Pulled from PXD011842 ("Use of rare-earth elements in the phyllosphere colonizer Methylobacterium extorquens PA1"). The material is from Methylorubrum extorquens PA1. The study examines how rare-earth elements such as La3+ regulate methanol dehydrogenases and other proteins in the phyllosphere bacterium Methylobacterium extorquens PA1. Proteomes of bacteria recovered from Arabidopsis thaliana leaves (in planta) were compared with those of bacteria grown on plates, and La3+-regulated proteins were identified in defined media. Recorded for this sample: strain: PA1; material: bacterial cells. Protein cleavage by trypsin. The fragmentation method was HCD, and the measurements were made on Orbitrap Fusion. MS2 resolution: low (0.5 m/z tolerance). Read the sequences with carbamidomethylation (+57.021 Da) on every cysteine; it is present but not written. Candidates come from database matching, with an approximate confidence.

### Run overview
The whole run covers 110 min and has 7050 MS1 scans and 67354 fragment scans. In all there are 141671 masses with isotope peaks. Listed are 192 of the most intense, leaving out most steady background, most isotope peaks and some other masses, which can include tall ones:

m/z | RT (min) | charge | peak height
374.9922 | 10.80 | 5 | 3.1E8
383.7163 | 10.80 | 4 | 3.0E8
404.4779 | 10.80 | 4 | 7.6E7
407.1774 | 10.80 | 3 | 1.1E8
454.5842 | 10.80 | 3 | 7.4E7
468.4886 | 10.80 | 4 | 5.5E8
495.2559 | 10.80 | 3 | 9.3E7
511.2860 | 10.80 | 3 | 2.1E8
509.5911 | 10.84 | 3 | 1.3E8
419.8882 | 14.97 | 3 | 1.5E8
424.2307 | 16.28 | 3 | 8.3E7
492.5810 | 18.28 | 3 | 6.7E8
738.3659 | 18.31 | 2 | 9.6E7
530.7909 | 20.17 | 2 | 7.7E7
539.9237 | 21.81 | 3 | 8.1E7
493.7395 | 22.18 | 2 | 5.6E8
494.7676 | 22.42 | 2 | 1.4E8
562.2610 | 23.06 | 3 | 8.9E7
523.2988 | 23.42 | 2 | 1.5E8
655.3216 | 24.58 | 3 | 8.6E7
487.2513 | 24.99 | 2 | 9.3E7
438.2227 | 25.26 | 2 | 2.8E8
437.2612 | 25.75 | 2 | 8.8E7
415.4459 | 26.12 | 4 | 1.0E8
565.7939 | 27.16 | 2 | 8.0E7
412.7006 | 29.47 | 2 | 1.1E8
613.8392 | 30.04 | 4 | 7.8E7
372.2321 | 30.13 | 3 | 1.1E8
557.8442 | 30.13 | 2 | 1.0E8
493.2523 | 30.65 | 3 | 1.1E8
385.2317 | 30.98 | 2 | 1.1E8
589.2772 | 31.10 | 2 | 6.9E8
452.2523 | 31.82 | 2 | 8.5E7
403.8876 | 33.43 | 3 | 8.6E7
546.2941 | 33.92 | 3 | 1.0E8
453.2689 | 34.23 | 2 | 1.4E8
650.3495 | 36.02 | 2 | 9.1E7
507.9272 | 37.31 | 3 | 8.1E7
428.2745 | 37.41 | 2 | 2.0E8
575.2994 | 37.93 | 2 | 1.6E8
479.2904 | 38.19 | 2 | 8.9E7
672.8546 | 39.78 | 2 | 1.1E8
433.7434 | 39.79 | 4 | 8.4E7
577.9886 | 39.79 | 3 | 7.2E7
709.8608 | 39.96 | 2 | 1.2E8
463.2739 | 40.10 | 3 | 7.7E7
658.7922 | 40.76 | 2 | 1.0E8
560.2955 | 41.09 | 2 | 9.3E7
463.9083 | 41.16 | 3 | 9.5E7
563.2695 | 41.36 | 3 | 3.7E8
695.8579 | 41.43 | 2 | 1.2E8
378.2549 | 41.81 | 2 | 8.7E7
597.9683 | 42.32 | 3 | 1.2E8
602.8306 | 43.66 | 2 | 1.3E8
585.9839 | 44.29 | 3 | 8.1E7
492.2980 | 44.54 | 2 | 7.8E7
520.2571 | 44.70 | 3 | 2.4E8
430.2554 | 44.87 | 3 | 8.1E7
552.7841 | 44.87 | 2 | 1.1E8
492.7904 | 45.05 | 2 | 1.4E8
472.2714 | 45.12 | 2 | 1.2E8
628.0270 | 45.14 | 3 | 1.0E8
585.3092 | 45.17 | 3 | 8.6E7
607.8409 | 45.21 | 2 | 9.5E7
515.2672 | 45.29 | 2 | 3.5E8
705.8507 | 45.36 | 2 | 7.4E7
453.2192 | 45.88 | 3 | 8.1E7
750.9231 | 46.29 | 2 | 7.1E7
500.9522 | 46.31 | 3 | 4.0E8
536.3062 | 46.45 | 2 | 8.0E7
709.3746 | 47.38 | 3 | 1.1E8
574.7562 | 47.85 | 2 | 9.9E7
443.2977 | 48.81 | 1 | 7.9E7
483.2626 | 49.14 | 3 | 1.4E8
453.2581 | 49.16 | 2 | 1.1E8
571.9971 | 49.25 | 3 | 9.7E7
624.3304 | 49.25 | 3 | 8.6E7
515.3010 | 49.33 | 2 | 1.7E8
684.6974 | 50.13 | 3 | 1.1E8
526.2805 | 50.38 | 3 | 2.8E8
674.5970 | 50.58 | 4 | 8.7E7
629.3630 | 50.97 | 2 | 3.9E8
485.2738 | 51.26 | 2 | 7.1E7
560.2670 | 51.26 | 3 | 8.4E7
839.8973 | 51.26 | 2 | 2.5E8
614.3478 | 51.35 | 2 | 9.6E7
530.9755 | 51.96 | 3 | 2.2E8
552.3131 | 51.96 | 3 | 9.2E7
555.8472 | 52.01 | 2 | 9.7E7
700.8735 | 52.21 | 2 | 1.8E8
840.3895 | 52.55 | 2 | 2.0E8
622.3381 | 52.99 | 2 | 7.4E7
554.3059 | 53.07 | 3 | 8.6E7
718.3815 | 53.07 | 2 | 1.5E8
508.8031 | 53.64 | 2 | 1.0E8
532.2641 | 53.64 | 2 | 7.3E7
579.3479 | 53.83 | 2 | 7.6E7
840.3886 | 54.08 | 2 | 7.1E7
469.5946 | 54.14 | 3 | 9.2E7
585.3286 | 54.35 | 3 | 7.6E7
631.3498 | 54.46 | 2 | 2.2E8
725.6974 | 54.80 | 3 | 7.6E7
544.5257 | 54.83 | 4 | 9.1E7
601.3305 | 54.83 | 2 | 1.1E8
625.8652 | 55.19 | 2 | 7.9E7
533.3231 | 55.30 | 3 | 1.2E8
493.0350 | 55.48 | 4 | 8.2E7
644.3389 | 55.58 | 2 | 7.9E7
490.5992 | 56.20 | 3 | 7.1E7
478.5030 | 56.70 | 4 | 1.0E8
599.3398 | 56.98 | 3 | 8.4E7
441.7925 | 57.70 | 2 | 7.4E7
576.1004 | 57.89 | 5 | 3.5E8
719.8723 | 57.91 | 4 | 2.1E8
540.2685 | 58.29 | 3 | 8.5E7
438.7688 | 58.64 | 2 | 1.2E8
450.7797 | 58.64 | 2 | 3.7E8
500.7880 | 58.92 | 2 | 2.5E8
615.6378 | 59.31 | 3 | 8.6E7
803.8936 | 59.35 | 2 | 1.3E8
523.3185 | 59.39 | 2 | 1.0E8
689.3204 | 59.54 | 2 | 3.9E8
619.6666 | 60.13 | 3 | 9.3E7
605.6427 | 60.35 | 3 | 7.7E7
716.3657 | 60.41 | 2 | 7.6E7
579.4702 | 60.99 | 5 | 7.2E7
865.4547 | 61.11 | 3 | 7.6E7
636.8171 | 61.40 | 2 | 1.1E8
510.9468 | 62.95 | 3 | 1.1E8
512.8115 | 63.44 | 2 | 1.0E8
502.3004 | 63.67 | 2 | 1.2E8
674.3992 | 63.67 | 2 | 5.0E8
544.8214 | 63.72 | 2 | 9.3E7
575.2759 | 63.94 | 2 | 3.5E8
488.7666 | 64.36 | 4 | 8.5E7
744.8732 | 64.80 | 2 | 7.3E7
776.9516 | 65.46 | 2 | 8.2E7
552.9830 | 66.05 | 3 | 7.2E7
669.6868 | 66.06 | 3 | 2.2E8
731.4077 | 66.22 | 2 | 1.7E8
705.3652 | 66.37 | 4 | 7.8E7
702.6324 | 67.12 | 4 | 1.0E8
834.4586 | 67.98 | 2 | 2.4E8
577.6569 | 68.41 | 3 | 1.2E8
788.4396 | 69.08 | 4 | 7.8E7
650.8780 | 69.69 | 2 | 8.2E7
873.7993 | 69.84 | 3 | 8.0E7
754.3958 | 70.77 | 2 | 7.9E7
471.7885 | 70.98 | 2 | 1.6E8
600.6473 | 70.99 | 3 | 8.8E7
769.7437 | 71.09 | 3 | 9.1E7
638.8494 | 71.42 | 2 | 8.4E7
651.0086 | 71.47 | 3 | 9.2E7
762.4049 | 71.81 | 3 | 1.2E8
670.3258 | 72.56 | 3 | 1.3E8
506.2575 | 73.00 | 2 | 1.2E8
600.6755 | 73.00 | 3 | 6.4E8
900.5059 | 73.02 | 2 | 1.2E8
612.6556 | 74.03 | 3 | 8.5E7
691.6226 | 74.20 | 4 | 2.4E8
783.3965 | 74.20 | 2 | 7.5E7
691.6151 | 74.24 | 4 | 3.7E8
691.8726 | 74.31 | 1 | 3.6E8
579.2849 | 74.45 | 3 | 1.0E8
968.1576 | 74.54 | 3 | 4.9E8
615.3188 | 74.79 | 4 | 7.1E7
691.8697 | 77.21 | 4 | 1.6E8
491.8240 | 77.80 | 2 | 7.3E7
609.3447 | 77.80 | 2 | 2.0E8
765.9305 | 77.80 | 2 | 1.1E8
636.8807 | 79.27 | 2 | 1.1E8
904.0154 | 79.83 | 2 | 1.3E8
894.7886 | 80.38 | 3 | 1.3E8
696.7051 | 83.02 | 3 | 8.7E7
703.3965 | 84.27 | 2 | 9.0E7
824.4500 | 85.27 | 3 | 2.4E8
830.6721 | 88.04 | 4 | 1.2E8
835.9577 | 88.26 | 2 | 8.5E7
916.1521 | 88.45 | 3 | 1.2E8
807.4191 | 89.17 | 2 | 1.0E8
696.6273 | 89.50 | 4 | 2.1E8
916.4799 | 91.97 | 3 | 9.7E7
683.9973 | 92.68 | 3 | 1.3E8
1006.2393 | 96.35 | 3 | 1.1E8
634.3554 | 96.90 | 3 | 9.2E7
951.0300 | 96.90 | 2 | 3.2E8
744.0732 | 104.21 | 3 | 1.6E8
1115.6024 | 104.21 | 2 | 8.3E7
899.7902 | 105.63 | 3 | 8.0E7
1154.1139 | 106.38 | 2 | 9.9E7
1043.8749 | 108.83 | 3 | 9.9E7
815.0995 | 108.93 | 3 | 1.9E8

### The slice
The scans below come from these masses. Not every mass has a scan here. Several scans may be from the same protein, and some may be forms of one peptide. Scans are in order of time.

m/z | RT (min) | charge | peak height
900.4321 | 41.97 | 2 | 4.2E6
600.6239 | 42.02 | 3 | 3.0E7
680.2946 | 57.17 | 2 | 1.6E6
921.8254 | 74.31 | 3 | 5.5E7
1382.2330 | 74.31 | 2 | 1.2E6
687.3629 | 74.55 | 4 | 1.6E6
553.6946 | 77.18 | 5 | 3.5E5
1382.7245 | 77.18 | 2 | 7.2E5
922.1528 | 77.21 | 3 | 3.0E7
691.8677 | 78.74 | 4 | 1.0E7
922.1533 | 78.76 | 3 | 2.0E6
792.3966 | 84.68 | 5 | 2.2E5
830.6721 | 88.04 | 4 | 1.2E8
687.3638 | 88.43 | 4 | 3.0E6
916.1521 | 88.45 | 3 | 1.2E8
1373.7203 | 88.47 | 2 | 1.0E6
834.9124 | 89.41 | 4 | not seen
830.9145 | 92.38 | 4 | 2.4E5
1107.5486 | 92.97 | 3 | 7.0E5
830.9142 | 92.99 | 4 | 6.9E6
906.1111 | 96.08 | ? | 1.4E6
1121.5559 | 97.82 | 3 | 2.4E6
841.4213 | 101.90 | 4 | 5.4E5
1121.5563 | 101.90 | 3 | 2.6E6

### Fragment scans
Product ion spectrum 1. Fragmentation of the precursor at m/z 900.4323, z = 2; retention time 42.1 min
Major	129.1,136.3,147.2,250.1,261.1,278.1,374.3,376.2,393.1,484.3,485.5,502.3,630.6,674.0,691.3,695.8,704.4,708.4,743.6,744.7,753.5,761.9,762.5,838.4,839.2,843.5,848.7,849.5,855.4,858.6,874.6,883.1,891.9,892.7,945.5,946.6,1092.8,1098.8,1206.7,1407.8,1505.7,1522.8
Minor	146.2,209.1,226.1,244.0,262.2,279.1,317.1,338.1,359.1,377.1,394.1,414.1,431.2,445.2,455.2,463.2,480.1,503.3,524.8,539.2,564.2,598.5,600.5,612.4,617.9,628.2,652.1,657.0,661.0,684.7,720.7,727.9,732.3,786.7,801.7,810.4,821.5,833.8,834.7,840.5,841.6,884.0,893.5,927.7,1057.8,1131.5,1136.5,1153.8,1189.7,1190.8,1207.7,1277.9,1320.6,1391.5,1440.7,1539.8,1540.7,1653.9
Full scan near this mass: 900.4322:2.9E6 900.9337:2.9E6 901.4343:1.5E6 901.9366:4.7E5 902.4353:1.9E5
Best candidate: NYDSNNFSDLKQINK, probability 0.99
Fragment matches: 147.2 = y1, 261.1 = y2, 374.3 = y3, 502.3 = y4, 630.6 = y5, 743.6 = y6, 858.6 = y7, 945.5 = y8, 1092.8 = y9, 1206.7 = y10, 1320.6 = y11, 661.0 = y11++, 1407.8 = y12, 704.4 = y12++, 1522.8 = y13, 843.5 = y14++, 278.1 = b2, 393.1 = b3, 480.1 = b4, 708.4 = b6, 855.4 = b7, 1539.8 = b13, 1653.9 = b14, 129.1 = y1-H2O, 484.3 = y4-H2O, 612.4 = y5-H2O, 840.5 = y7-H2O, 1189.7 = y10-NH3, 376.2 = b3-NH3, 463.2 = b4-NH3, 691.3 = b6-NH3, 838.4 = b7-NH3, 250.1 = a2, 891.9 = p-H2O++, 136.3 = imm Y, 503.3 = y4 isotope, 946.6 = y8 isotope, 1190.8 = y10-NH3 isotope, 1207.7 = y10 isotope, 1540.7 = b13 isotope

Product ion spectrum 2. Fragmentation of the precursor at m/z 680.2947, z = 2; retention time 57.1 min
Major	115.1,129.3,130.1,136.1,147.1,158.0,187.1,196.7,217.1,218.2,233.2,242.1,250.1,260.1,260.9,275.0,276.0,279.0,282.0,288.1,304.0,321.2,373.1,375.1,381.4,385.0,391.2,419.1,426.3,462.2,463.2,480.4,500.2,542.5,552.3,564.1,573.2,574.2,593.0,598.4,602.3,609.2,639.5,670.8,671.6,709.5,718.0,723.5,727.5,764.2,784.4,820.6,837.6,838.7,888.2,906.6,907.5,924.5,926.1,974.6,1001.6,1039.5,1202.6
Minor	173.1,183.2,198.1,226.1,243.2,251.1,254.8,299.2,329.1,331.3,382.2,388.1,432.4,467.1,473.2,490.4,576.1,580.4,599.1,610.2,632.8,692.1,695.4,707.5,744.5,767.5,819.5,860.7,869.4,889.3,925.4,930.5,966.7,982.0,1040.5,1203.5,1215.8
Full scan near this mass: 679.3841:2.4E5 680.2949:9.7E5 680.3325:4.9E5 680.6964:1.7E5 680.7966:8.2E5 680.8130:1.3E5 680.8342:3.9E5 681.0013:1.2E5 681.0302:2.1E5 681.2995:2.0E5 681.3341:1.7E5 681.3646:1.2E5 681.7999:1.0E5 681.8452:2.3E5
Best candidate: [Carbamyl]-NYDSNNFSDLK, probability 0.90
Fragment matches: 147.1 = y1, 260.1 = y2, 375.1 = y3, 462.2 = y4, 609.2 = y5, 723.5 = y6, 837.6 = y7, 924.5 = y8, 1039.5 = y9, 1202.6 = y10, 158.0 = b1, 321.2 = b2, 242.1 = y2-H2O, 304.0 = b2-NH3, 419.1 = b3-NH3, 136.1 = imm Y, 610.2 = y5 isotope, 925.4 = y8 isotope, 1040.5 = y9 isotope, 1203.5 = y10 isotope

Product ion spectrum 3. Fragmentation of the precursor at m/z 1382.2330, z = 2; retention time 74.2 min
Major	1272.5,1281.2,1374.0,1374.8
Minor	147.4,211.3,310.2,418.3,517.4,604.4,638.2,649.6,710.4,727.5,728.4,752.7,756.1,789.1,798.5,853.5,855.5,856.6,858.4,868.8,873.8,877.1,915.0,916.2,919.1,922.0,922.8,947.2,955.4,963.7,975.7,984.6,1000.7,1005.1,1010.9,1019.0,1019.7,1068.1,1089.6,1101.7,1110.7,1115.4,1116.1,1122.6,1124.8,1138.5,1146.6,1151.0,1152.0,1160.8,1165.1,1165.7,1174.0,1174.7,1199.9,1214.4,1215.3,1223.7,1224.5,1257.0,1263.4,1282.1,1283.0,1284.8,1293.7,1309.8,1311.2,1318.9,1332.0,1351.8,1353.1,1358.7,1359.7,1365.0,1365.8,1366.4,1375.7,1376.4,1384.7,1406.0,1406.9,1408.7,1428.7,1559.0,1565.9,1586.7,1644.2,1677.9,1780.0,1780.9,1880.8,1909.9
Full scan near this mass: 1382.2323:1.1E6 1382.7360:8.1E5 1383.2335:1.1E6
Best candidate: QLRPAWTFSTGLLNGHEGAPLVVDGK, probability 0.90
Fragment matches: 727.5 = y7, 855.5 = y9, 984.6 = y10, 1000.7 = b8, 1019.0 = b19++, 1174.0 = b22++, 710.4 = y7-NH3, 728.4 = y7 isotope, 856.6 = y9 isotope

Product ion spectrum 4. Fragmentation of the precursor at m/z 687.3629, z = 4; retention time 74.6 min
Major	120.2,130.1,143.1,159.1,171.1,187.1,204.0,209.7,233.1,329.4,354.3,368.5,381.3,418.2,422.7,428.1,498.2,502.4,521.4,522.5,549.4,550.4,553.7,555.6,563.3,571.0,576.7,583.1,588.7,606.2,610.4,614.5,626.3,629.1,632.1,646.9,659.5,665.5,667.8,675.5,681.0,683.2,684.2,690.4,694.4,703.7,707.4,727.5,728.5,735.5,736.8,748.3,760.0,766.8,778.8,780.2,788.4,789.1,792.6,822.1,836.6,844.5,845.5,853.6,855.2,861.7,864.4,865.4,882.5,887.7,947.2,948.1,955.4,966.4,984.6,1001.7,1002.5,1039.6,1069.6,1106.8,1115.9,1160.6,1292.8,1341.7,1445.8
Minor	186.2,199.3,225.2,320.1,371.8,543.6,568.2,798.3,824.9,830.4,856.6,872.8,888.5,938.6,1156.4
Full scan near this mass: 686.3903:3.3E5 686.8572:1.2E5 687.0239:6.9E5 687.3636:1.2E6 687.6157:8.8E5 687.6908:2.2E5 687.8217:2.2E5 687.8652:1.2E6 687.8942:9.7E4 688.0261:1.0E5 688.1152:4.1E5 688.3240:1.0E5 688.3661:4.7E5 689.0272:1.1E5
Best candidate: [Gln->pyro-Glu]-QLRPAWTFSTGLLNGHEGAPLVVDGK, probability 0.99
Fragment matches: 418.2 = y4, 209.7 = y4++, 727.5 = y7, 984.6 = y10, 1292.8 = y13, 646.9 = y13++, 703.7 = y14++, 760.0 = y15++, 788.4 = y16++, 225.2 = b2, 381.3 = b3, 549.4 = b5, 735.5 = b6, 368.5 = b6++, 836.6 = b7, 1341.7 = b12, 1115.9 = b21++, 186.2 = y2-H2O, 187.1 = y2-NH3, 1001.7 = b19-H2O++, 1106.8 = b21-H2O++, 1156.4 = b22-H2O++, 588.7 = b16+++ or y18+++, 683.2 = p-H2O++++, 120.2 = imm F, 159.1 = imm W, 550.4 = b5 isotope, 728.5 = y7 isotope

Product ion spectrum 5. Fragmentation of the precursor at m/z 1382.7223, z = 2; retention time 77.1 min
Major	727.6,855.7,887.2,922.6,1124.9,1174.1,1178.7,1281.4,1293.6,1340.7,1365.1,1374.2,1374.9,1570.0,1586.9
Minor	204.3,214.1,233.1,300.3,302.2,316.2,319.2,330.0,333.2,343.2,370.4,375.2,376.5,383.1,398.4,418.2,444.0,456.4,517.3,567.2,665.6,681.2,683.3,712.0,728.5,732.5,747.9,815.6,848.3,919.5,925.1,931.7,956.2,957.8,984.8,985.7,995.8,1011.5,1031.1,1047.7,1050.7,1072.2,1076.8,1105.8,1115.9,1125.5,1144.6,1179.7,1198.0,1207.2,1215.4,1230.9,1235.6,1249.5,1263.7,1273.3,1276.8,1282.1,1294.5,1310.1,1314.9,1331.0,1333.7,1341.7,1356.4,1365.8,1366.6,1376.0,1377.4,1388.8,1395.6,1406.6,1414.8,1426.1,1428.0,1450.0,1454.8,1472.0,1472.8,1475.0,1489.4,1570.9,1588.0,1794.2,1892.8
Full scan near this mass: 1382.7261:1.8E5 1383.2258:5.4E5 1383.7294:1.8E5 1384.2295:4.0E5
Against scan 3, the neutral mass is about 0.98 Da heavier. Recurring here: that scan's y7, y9 and y10.
Best candidate: QLRPAWTFSTGLLN[Deamidated]GHEGAPLVVDGK, probability 0.95
Fragment matches: 204.3 = y2, 319.2 = y3, 418.2 = y4, 517.3 = y5, 727.6 = y7, 855.7 = y9, 984.8 = y10, 1178.7 = y12, 1293.6 = y13, 1406.6 = y14, 398.4 = b3, 1472.0 = b13, 1586.9 = b14, 1124.9 = b21++, 1281.4 = b24++, 302.2 = y3-NH3, 1276.8 = y13-NH3, 1388.8 = y14-H2O, 1340.7 = b12-H2O, 1454.8 = b13-NH3, 214.1 = a2, 370.4 = a3, 1374.2 = p-H2O++, 728.5 = y7 isotope, 1179.7 = y12 isotope, 1294.5 = y13 isotope, 1588.0 = b14 isotope

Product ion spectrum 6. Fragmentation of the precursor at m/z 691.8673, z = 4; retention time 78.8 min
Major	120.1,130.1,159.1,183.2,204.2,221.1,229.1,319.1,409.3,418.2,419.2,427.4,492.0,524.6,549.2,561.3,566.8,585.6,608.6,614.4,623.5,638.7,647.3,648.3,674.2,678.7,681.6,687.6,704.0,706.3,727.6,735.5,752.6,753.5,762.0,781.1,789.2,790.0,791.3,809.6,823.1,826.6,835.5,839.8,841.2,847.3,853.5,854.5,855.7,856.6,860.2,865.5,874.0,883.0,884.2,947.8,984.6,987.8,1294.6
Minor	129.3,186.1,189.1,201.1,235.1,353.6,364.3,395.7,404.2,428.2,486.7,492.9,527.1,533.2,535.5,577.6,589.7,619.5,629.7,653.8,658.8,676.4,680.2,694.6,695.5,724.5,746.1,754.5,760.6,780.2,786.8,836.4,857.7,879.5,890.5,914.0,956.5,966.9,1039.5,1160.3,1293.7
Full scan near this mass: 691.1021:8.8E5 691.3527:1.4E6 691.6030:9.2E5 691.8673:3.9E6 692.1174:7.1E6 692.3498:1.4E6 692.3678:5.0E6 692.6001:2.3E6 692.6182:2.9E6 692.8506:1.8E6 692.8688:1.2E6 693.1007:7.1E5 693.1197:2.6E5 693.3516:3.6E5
The same neutral mass as scan 5, at another charge, but 2 min later. The peaks in common include that scan's y2, y3, y4, y7, y10 and y13.
Best candidate: QLRPAWTFSTGLLN[Deamidated]GHEGAPLVVDGK, probability 0.98
Fragment matches: 204.2 = y2, 319.1 = y3, 418.2 = y4, 727.6 = y7, 984.6 = y10, 561.3 = y11++, 1293.7 = y13, 647.3 = y13++, 704.0 = y14++, 760.6 = y15++, 789.2 = y16++, 839.8 = y17++, 883.0 = y18++, 956.5 = y19++, 752.6 = b6, 853.5 = b7, 427.4 = b7++, 623.5 = b11++, 854.5 = b24+++, 735.5 = b6-NH3, 835.5 = b7-H2O, 680.2 = b12++ or b19+++, 687.6 = p-H2O++++, 120.1 = imm F, 159.1 = imm W, 419.2 = y4 isotope, 836.4 = b7-H2O isotope

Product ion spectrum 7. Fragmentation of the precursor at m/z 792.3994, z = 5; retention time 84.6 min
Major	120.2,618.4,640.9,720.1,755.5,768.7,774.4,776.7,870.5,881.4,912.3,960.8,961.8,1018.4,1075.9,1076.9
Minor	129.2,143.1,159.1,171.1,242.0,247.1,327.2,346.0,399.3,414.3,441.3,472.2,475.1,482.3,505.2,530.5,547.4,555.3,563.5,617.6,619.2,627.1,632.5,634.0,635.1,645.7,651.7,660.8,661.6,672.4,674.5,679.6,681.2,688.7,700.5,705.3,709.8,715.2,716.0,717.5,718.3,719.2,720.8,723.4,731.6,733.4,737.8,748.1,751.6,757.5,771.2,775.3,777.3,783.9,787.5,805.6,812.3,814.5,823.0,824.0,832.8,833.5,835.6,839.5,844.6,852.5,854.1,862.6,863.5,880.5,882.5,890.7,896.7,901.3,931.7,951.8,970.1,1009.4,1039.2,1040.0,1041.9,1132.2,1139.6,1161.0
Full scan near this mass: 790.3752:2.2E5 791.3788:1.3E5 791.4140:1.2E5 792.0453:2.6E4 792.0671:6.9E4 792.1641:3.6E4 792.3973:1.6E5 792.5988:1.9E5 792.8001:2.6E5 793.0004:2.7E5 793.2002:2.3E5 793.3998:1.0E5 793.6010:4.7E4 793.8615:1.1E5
Best candidate: MYIHTSFPNNTFALGLDDPGTILWQ[Deamidated]DKPKQNPAAR, probability 0.55 / MYIHTSFPNN[Deamidated]TFALGLDDPGTILWQDKPKQNPAAR, probability 0.10 / MYIHTSFPN[Deamidated]NTFALGLDDPGTILWQDKPKQNPAAR, probability 0.10
Positional isomers that this scan does not fully resolve.
Fragment matches, taking the likeliest candidate: 414.3 = y4, 881.4 = y8, 833.5 = y14++, 960.8 = y17++, 640.9 = y17+++, 1018.4 = y18++, 1161.0 = y21++, 812.3 = y22+++, 733.4 = b6, 880.5 = b7, 715.2 = b6-H2O, 120.2 = imm F, 159.1 = imm W, 882.5 = y8 isotope

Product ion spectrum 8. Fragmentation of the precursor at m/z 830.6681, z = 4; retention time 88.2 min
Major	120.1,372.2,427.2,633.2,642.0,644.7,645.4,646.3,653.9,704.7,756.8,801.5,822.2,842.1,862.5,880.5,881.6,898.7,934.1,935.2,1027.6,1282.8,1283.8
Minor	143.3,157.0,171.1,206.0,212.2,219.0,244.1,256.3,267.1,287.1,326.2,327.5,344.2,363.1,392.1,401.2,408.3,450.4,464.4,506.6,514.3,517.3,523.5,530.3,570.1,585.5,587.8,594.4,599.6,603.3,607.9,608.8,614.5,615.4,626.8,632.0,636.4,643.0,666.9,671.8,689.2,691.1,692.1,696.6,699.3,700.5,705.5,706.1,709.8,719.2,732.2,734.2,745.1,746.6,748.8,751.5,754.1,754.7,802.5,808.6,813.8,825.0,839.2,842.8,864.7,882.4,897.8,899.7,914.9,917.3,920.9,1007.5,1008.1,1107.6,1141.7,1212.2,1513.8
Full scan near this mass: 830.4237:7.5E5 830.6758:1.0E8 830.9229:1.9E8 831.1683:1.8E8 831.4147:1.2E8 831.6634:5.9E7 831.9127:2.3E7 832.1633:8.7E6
Best candidate: MYIHTSFPNNTFALGLDDPGTILWQDKPK, probability 0.99
Fragment matches: 244.1 = y2, 372.2 = y3, 615.4 = y5, 801.5 = y6, 401.2 = y6++, 1027.6 = y8, 514.3 = y8++, 1282.8 = y11, 642.0 = y11++, 699.3 = y12++, 813.8 = y14++, 842.1 = y15++, 898.7 = y16++, 599.6 = y16+++, 934.1 = y17++, 1007.5 = y18++, 1513.8 = y27++, 408.3 = b3, 880.5 = b7, 603.3 = b10++, 653.9 = b11++, 267.1 = a2, 517.3 = a4, 120.1 = imm F, 802.5 = y6 isotope, 1283.8 = y11 isotope

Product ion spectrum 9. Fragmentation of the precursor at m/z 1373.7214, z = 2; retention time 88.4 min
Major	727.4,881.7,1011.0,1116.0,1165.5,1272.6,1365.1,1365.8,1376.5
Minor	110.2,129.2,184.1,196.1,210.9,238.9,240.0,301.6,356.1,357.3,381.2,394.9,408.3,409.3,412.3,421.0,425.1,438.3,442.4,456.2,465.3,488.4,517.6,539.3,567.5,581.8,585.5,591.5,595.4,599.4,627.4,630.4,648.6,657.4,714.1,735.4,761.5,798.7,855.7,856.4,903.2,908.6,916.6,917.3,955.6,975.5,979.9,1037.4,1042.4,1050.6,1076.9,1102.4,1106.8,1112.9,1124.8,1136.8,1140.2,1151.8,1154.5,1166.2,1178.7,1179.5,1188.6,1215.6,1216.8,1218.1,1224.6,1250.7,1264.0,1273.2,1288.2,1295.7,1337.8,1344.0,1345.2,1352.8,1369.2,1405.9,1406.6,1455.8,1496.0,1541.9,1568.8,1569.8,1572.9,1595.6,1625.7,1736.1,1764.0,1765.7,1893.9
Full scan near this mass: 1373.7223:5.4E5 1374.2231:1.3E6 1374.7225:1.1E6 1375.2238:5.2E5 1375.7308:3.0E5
Same neutral mass as scan 4, in a different charge state, but 14 min later. The peaks in common include that scan's b3, b6, b21++ and y7.
Best candidate: [Gln->pyro-Glu]-QLRPAWTFSTGLLNGHEGAPLVVDGK, probability 0.99
Fragment matches: 517.6 = y5, 630.4 = y6, 727.4 = y7, 798.7 = y8, 855.7 = y9, 1178.7 = y12, 1405.9 = y14, 1764.0 = y18, 381.2 = b3, 735.4 = b6, 1568.8 = b14, 1011.0 = b19++, 1116.0 = b21++, 1165.5 = b22++, 1272.6 = b24++, 129.2 = y1-H2O, 1106.8 = b21-H2O++, 955.6 = a8, 1365.1 = p-H2O++, 110.2 = imm H, 1179.5 = y12 isotope, 1569.8 = b14 isotope

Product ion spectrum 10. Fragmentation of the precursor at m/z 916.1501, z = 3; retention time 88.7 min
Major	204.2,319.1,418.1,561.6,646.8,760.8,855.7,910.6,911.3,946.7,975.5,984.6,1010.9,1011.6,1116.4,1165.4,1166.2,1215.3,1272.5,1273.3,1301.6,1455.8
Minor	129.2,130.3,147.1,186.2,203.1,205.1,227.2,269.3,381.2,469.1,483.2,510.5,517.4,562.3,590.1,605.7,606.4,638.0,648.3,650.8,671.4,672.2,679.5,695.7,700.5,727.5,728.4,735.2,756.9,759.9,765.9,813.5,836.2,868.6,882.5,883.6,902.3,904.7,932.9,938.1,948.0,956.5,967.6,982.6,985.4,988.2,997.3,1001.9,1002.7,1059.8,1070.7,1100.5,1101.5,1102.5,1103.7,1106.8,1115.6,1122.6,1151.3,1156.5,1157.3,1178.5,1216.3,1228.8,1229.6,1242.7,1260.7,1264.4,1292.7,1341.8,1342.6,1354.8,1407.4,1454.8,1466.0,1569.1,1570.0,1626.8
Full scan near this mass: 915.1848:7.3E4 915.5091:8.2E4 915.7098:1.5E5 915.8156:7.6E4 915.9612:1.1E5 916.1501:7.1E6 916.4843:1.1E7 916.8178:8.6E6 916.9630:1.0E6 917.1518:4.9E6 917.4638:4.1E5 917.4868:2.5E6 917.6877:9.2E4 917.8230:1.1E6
Same neutral mass as scan 9, at another charge and at about the same time. Shared peaks include that scan's b19++, b21++, b22++, b24++, y5, y7, y9 and y12.
Best candidate: [Gln->pyro-Glu]-QLRPAWTFSTGLLNGHEGAPLVVDGK, probability 0.99
Fragment matches: 147.1 = y1, 204.2 = y2, 319.1 = y3, 418.1 = y4, 517.4 = y5, 727.5 = y7, 855.7 = y9, 984.6 = y10, 561.6 = y11++, 1178.5 = y12, 590.1 = y12++, 1292.7 = y13, 646.8 = y13++, 759.9 = y15++, 381.2 = b3, 735.2 = b6, 1070.7 = b9, 1228.8 = b11, 1341.8 = b12, 1454.8 = b13, 813.5 = b15++, 946.7 = b17++, 1010.9 = b19++, 1115.6 = b21++, 1165.4 = b22++, 1272.5 = b24++, 129.2 = y1-H2O, 130.3 = y1-NH3, 186.2 = y2-H2O, 967.6 = y10-NH3, 671.4 = b12++ or y20+++, 910.6 = p-H2O+++, 728.4 = y7 isotope, 1229.6 = b11 isotope

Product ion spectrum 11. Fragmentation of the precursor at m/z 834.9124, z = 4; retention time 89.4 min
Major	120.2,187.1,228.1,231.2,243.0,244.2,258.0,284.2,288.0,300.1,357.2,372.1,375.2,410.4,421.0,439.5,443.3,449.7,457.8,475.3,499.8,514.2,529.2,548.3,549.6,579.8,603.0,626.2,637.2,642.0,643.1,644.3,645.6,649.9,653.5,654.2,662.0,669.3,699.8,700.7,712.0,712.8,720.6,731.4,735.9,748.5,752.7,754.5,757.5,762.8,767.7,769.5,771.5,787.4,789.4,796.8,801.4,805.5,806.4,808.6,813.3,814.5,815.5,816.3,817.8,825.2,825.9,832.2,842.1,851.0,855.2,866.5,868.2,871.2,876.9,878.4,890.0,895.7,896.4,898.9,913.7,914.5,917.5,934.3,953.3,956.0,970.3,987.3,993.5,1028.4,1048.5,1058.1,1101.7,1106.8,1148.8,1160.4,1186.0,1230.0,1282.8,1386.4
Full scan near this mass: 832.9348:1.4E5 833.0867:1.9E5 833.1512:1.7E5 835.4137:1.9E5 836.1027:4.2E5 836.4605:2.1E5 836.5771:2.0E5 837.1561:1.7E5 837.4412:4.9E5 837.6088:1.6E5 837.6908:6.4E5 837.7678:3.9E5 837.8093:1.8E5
Relative to scan 8, this peptide measures about 16.98 Da heavier. Shared peaks include scan 8's y3, y6, y11, y11++, y15++, y16++ and y17++.
Best candidate: M[Oxidation]YIHTSFPNN[Deamidated]TFALGLDDPGTILWQDKPK, probability 0.55 / M[Oxidation]YIHTSFPN[Deamidated]NTFALGLDDPGTILWQDKPK, probability 0.35
Positional isomers that this scan does not fully resolve.
Fragment matches, taking the likeliest candidate: 372.1 = y3, 801.4 = y6, 914.5 = y7, 1282.8 = y11, 642.0 = y11++, 813.3 = y14++, 842.1 = y15++, 898.9 = y16++, 934.3 = y17++, 814.5 = y22+++, 375.2 = b6++, 896.4 = b7, 993.5 = b8, 735.9 = b12++, 771.5 = b13++, 731.4 = b6-H2O, 878.4 = b7-H2O, 120.2 = imm F

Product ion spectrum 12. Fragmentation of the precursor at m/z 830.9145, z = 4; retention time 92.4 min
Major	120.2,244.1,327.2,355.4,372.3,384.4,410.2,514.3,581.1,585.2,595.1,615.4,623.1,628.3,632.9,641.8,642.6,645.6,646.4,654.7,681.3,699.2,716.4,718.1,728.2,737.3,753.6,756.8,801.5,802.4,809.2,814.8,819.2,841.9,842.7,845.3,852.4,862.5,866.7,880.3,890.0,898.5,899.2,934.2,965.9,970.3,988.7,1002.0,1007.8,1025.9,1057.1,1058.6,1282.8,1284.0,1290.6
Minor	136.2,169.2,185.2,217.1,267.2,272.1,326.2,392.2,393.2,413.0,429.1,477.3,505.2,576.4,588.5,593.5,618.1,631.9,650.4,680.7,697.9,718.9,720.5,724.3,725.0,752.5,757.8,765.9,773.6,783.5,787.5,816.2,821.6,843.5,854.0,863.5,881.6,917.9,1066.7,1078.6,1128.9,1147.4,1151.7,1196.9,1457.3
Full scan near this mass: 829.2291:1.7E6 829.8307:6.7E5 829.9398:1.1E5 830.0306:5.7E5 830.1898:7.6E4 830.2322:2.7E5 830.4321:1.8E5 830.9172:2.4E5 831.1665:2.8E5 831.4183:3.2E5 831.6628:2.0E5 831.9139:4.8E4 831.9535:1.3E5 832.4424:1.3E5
Compared with scan 8, the neutral mass is about 0.99 Da heavier. Shared peaks include that scan's y5, y6, y11, y11++, y15++, y16++, y17++ and y18++.
Best candidate: MYIHTSFPN[Deamidated]NTFALGLDDPGTILWQDKPK, probability 0.50 / MYIHTSFPNN[Deamidated]TFALGLDDPGTILWQDKPK, probability 0.30
Positional isomers that this scan does not fully resolve.
Fragment matches, taking the likeliest candidate: 244.1 = y2, 372.3 = y3, 615.4 = y5, 801.5 = y6, 1128.9 = y9, 1282.8 = y11, 641.8 = y11++, 756.8 = y13++, 841.9 = y15++, 898.5 = y16++, 934.2 = y17++, 1007.8 = y18++, 1457.3 = y26++, 880.3 = b7, 654.7 = b11++, 628.3 = b5-H2O, 862.5 = b7-H2O, 1290.6 = b11-NH3, 267.2 = a2, 120.2 = imm F, 136.2 = imm Y, 863.5 = b7-H2O isotope

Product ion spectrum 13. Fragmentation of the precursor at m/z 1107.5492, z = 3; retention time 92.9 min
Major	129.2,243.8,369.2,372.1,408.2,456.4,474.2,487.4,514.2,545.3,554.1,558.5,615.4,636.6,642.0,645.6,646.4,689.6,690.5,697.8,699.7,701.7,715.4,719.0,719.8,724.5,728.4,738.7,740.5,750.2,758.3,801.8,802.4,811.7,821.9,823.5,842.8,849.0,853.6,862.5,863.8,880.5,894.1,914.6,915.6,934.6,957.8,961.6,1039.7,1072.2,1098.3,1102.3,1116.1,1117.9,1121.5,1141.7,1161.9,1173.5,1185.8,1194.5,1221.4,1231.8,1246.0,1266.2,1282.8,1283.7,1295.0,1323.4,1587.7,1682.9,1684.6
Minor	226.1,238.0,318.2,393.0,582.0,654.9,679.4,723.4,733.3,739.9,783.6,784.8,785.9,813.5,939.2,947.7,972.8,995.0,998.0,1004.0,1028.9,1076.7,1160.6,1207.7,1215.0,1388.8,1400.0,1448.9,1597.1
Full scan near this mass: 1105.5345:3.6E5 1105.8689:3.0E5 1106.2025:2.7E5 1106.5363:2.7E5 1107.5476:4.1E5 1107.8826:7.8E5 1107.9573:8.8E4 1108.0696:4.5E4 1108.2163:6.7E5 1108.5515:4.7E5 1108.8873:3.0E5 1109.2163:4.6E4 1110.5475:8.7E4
Best candidate: MYIHTSFPNN[Deamidated]TFALGLDDPGTILWQDKPK, probability 0.45 / MYIHTSFPN[Deamidated]NTFALGLDDPGTILWQDKPK, probability 0.40
Positional isomers that this scan does not fully resolve.
Fragment matches, taking the likeliest candidate: 487.4 = y4, 615.4 = y5, 914.6 = y7, 1185.8 = y10, 1282.8 = y11, 642.0 = y11++, 813.5 = y14++, 1682.9 = y15, 1221.4 = y22++, 1295.0 = y23++, 863.8 = y23+++, 1388.8 = y25++, 545.3 = b4, 733.3 = b6, 880.5 = b7, 129.2 = y1-H2O, 715.4 = b6-H2O, 862.5 = b7-H2O, 1283.7 = y11 isotope

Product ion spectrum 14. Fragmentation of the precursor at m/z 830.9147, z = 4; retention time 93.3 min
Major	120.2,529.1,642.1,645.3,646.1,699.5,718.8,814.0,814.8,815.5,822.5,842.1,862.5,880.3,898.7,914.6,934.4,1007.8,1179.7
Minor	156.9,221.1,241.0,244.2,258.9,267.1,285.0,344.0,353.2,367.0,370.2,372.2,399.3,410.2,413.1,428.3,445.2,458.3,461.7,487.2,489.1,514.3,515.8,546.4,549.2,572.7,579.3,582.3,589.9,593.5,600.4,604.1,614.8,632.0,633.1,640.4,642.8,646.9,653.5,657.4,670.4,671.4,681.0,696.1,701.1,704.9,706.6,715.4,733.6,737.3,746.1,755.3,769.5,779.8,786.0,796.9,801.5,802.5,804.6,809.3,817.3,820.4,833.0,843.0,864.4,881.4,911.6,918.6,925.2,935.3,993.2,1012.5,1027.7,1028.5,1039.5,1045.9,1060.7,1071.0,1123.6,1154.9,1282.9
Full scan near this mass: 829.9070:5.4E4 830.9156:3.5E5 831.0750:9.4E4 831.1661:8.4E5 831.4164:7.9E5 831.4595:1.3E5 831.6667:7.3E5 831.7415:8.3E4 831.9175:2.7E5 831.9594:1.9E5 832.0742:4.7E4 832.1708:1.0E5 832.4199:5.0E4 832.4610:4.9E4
Best candidate: MYIHTSFPNN[Deamidated]TFALGLDDPGTILWQDKPK, probability 0.40 / MYIHTSFPN[Deamidated]NTFALGLDDPGTILWQDKPK, probability 0.25 / MYIHTSFPNNTFALGLDDPGTILWQDKPK at M+1, probability 0.05
Fragment matches, taking the likeliest candidate: 244.2 = y2, 372.2 = y3, 487.2 = y4, 801.5 = y6, 914.6 = y7, 1027.7 = y8, 1282.9 = y11, 642.1 = y11++, 699.5 = y12++, 842.1 = y15++, 898.7 = y16++, 934.4 = y17++, 1007.8 = y18++, 814.8 = y22+++, 880.3 = b7, 804.6 = y14-H2O++, 715.4 = b6-H2O, 862.5 = b7-H2O, 267.1 = a2, 120.2 = imm F, 881.4 = b7 isotope

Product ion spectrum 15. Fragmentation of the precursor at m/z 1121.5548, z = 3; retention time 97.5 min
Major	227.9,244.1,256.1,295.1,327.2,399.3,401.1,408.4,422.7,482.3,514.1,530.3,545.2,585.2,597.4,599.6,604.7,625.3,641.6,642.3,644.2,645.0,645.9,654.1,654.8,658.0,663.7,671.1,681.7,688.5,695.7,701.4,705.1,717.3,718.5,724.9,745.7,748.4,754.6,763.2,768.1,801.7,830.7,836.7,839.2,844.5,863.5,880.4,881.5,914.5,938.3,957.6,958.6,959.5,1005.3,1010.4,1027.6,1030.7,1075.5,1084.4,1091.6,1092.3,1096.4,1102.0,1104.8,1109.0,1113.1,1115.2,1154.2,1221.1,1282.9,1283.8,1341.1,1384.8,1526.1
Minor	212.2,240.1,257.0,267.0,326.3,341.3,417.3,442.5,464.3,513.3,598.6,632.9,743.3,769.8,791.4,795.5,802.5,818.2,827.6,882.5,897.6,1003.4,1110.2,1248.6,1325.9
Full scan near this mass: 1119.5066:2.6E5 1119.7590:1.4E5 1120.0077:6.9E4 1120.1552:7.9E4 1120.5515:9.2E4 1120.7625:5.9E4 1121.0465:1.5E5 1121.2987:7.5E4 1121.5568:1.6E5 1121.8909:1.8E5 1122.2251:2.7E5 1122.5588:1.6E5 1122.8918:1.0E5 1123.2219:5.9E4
Against scan 8, the neutral mass is about 43.00 Da heavier. Recurring here: that scan's b7, b11++ and y2. Shifted by that mass, divided by the ion's charge: that scan's y6 to 844.5, y11++ to 663.7, y15++ to 863.5.
Best candidate: MYIHTSFPNNTFALGLDDPGTILWQDK[Carbamyl]PK, probability 0.65 / MYIHTSFPNNTFALGLDDPGTILWQDKPK[Carbamyl], probability 0.20
Positional isomers that this scan does not fully resolve.
Fragment matches, taking the likeliest candidate: 244.1 = y2, 530.3 = y4, 844.5 = y6, 957.6 = y7, 663.7 = y11++, 863.5 = y15++, 295.1 = b2, 545.2 = b4, 880.4 = b7, 1091.6 = b9, 654.1 = b11++, 267.0 = a2

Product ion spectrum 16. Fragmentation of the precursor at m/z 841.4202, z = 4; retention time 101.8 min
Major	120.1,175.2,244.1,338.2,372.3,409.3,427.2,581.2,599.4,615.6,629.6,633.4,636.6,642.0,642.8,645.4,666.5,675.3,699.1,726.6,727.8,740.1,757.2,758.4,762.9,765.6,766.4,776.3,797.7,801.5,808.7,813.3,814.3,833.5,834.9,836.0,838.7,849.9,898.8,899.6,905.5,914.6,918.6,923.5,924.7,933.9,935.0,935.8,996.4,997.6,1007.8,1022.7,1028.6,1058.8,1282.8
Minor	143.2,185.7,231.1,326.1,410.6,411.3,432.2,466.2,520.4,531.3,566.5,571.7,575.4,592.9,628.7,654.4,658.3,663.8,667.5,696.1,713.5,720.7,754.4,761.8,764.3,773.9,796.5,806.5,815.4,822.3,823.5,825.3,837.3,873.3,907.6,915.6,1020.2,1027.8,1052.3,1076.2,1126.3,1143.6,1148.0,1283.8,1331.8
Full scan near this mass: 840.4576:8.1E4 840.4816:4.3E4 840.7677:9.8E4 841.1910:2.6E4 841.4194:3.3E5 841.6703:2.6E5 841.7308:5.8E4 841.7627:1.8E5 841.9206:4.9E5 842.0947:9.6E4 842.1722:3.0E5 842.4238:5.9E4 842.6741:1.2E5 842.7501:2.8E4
Relative to scan 8, this peptide measures about 43.01 Da heavier. The peaks in common include scan 8's y5, y6, y8, y11, y11++, y16++, y17++ and y18++. Shifted by that mass, divided by the ion's charge: that scan's b7 to 923.5, b11++ to 675.3.
Best candidate: [Carbamyl]-MYIHTSFPNNTFALGLDDPGTILWQDKPK, probability 0.85
Fragment matches: 244.1 = y2, 372.3 = y3, 615.6 = y5, 801.5 = y6, 914.6 = y7, 1027.8 = y8, 1282.8 = y11, 642.0 = y11++, 757.2 = y13++, 898.8 = y16++, 933.9 = y17++, 1007.8 = y18++, 175.2 = b1, 338.2 = b2, 776.3 = b6, 923.5 = b7, 675.3 = b11++, 905.5 = b7-H2O, 837.3 = p-H2O++++, 120.1 = imm F, 915.6 = y7 isotope, 1283.8 = y11 isotope

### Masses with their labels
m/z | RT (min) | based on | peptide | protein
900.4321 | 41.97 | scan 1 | NYDSNNFSDLKQINK | mxaF
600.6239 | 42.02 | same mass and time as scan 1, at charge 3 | NYDSNNFSDLKQINK | mxaF
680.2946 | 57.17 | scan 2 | [Carbamyl]-NYDSNNFSDLK | mxaF
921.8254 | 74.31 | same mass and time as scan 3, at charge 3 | QLRPAWTFSTGLLNGHEGAPLVVDGK | mxaF
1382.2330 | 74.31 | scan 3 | QLRPAWTFSTGLLNGHEGAPLVVDGK | mxaF
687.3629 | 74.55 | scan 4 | [Gln->pyro-Glu]-QLRPAWTFSTGLLNGHEGAPLVVDGK | mxaF
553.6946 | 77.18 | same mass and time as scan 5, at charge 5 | QLRPAWTFSTGLLN[Deamidated]GHEGAPLVVDGK | mxaF
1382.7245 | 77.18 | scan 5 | QLRPAWTFSTGLLN[Deamidated]GHEGAPLVVDGK | mxaF
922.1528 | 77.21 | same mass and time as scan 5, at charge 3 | QLRPAWTFSTGLLN[Deamidated]GHEGAPLVVDGK | mxaF
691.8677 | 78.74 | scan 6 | QLRPAWTFSTGLLN[Deamidated]GHEGAPLVVDGK | mxaF
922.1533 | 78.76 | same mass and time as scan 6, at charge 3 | QLRPAWTFSTGLLN[Deamidated]GHEGAPLVVDGK | mxaF
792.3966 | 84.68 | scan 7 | MYIHTSFPNNTFALGLDDPGTILWQ[Deamidated]DKPKQNPAAR (uncertain) | mxaF, if the peptide is right
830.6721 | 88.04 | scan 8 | MYIHTSFPNNTFALGLDDPGTILWQDKPK | mxaF
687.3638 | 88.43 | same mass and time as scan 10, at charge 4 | [Gln->pyro-Glu]-QLRPAWTFSTGLLNGHEGAPLVVDGK | mxaF
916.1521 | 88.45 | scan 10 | [Gln->pyro-Glu]-QLRPAWTFSTGLLNGHEGAPLVVDGK | mxaF
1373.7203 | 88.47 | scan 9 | [Gln->pyro-Glu]-QLRPAWTFSTGLLNGHEGAPLVVDGK | mxaF
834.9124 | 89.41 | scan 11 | M[Oxidation]YIHTSFPNN[Deamidated]TFALGLDDPGTILWQDKPK (site uncertain) | mxaF
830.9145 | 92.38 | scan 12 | MYIHTSFPN[Deamidated]NTFALGLDDPGTILWQDKPK (uncertain) | mxaF, if the peptide is right
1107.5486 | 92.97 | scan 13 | MYIHTSFPNN[Deamidated]TFALGLDDPGTILWQDKPK (site uncertain) | mxaF
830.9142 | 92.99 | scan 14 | MYIHTSFPNN[Deamidated]TFALGLDDPGTILWQDKPK (only a guess) | mxaF, if the peptide is right
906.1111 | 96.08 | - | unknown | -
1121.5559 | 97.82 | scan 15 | MYIHTSFPNNTFALGLDDPGTILWQDK[Carbamyl]PK (site uncertain) | mxaF
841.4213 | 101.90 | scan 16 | [Carbamyl]-MYIHTSFPNNTFALGLDDPGTILWQDKPK | mxaF
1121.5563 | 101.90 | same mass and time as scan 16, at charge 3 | [Carbamyl]-MYIHTSFPNNTFALGLDDPGTILWQDKPK | mxaF

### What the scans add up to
- Scans 1, 2, 3, 4, 5, 6, 8, 9, 10, 11, 13, 15 and 16: 4 peptides of Methanol dehydrogenase, alpha subunit (mxaF, A0A1P8QPB7, Methylorubrum extorquens). These scans cover residues 47-61 and 66-120 of its 626 residues. Scans 7, 12 and 14 may belong here too.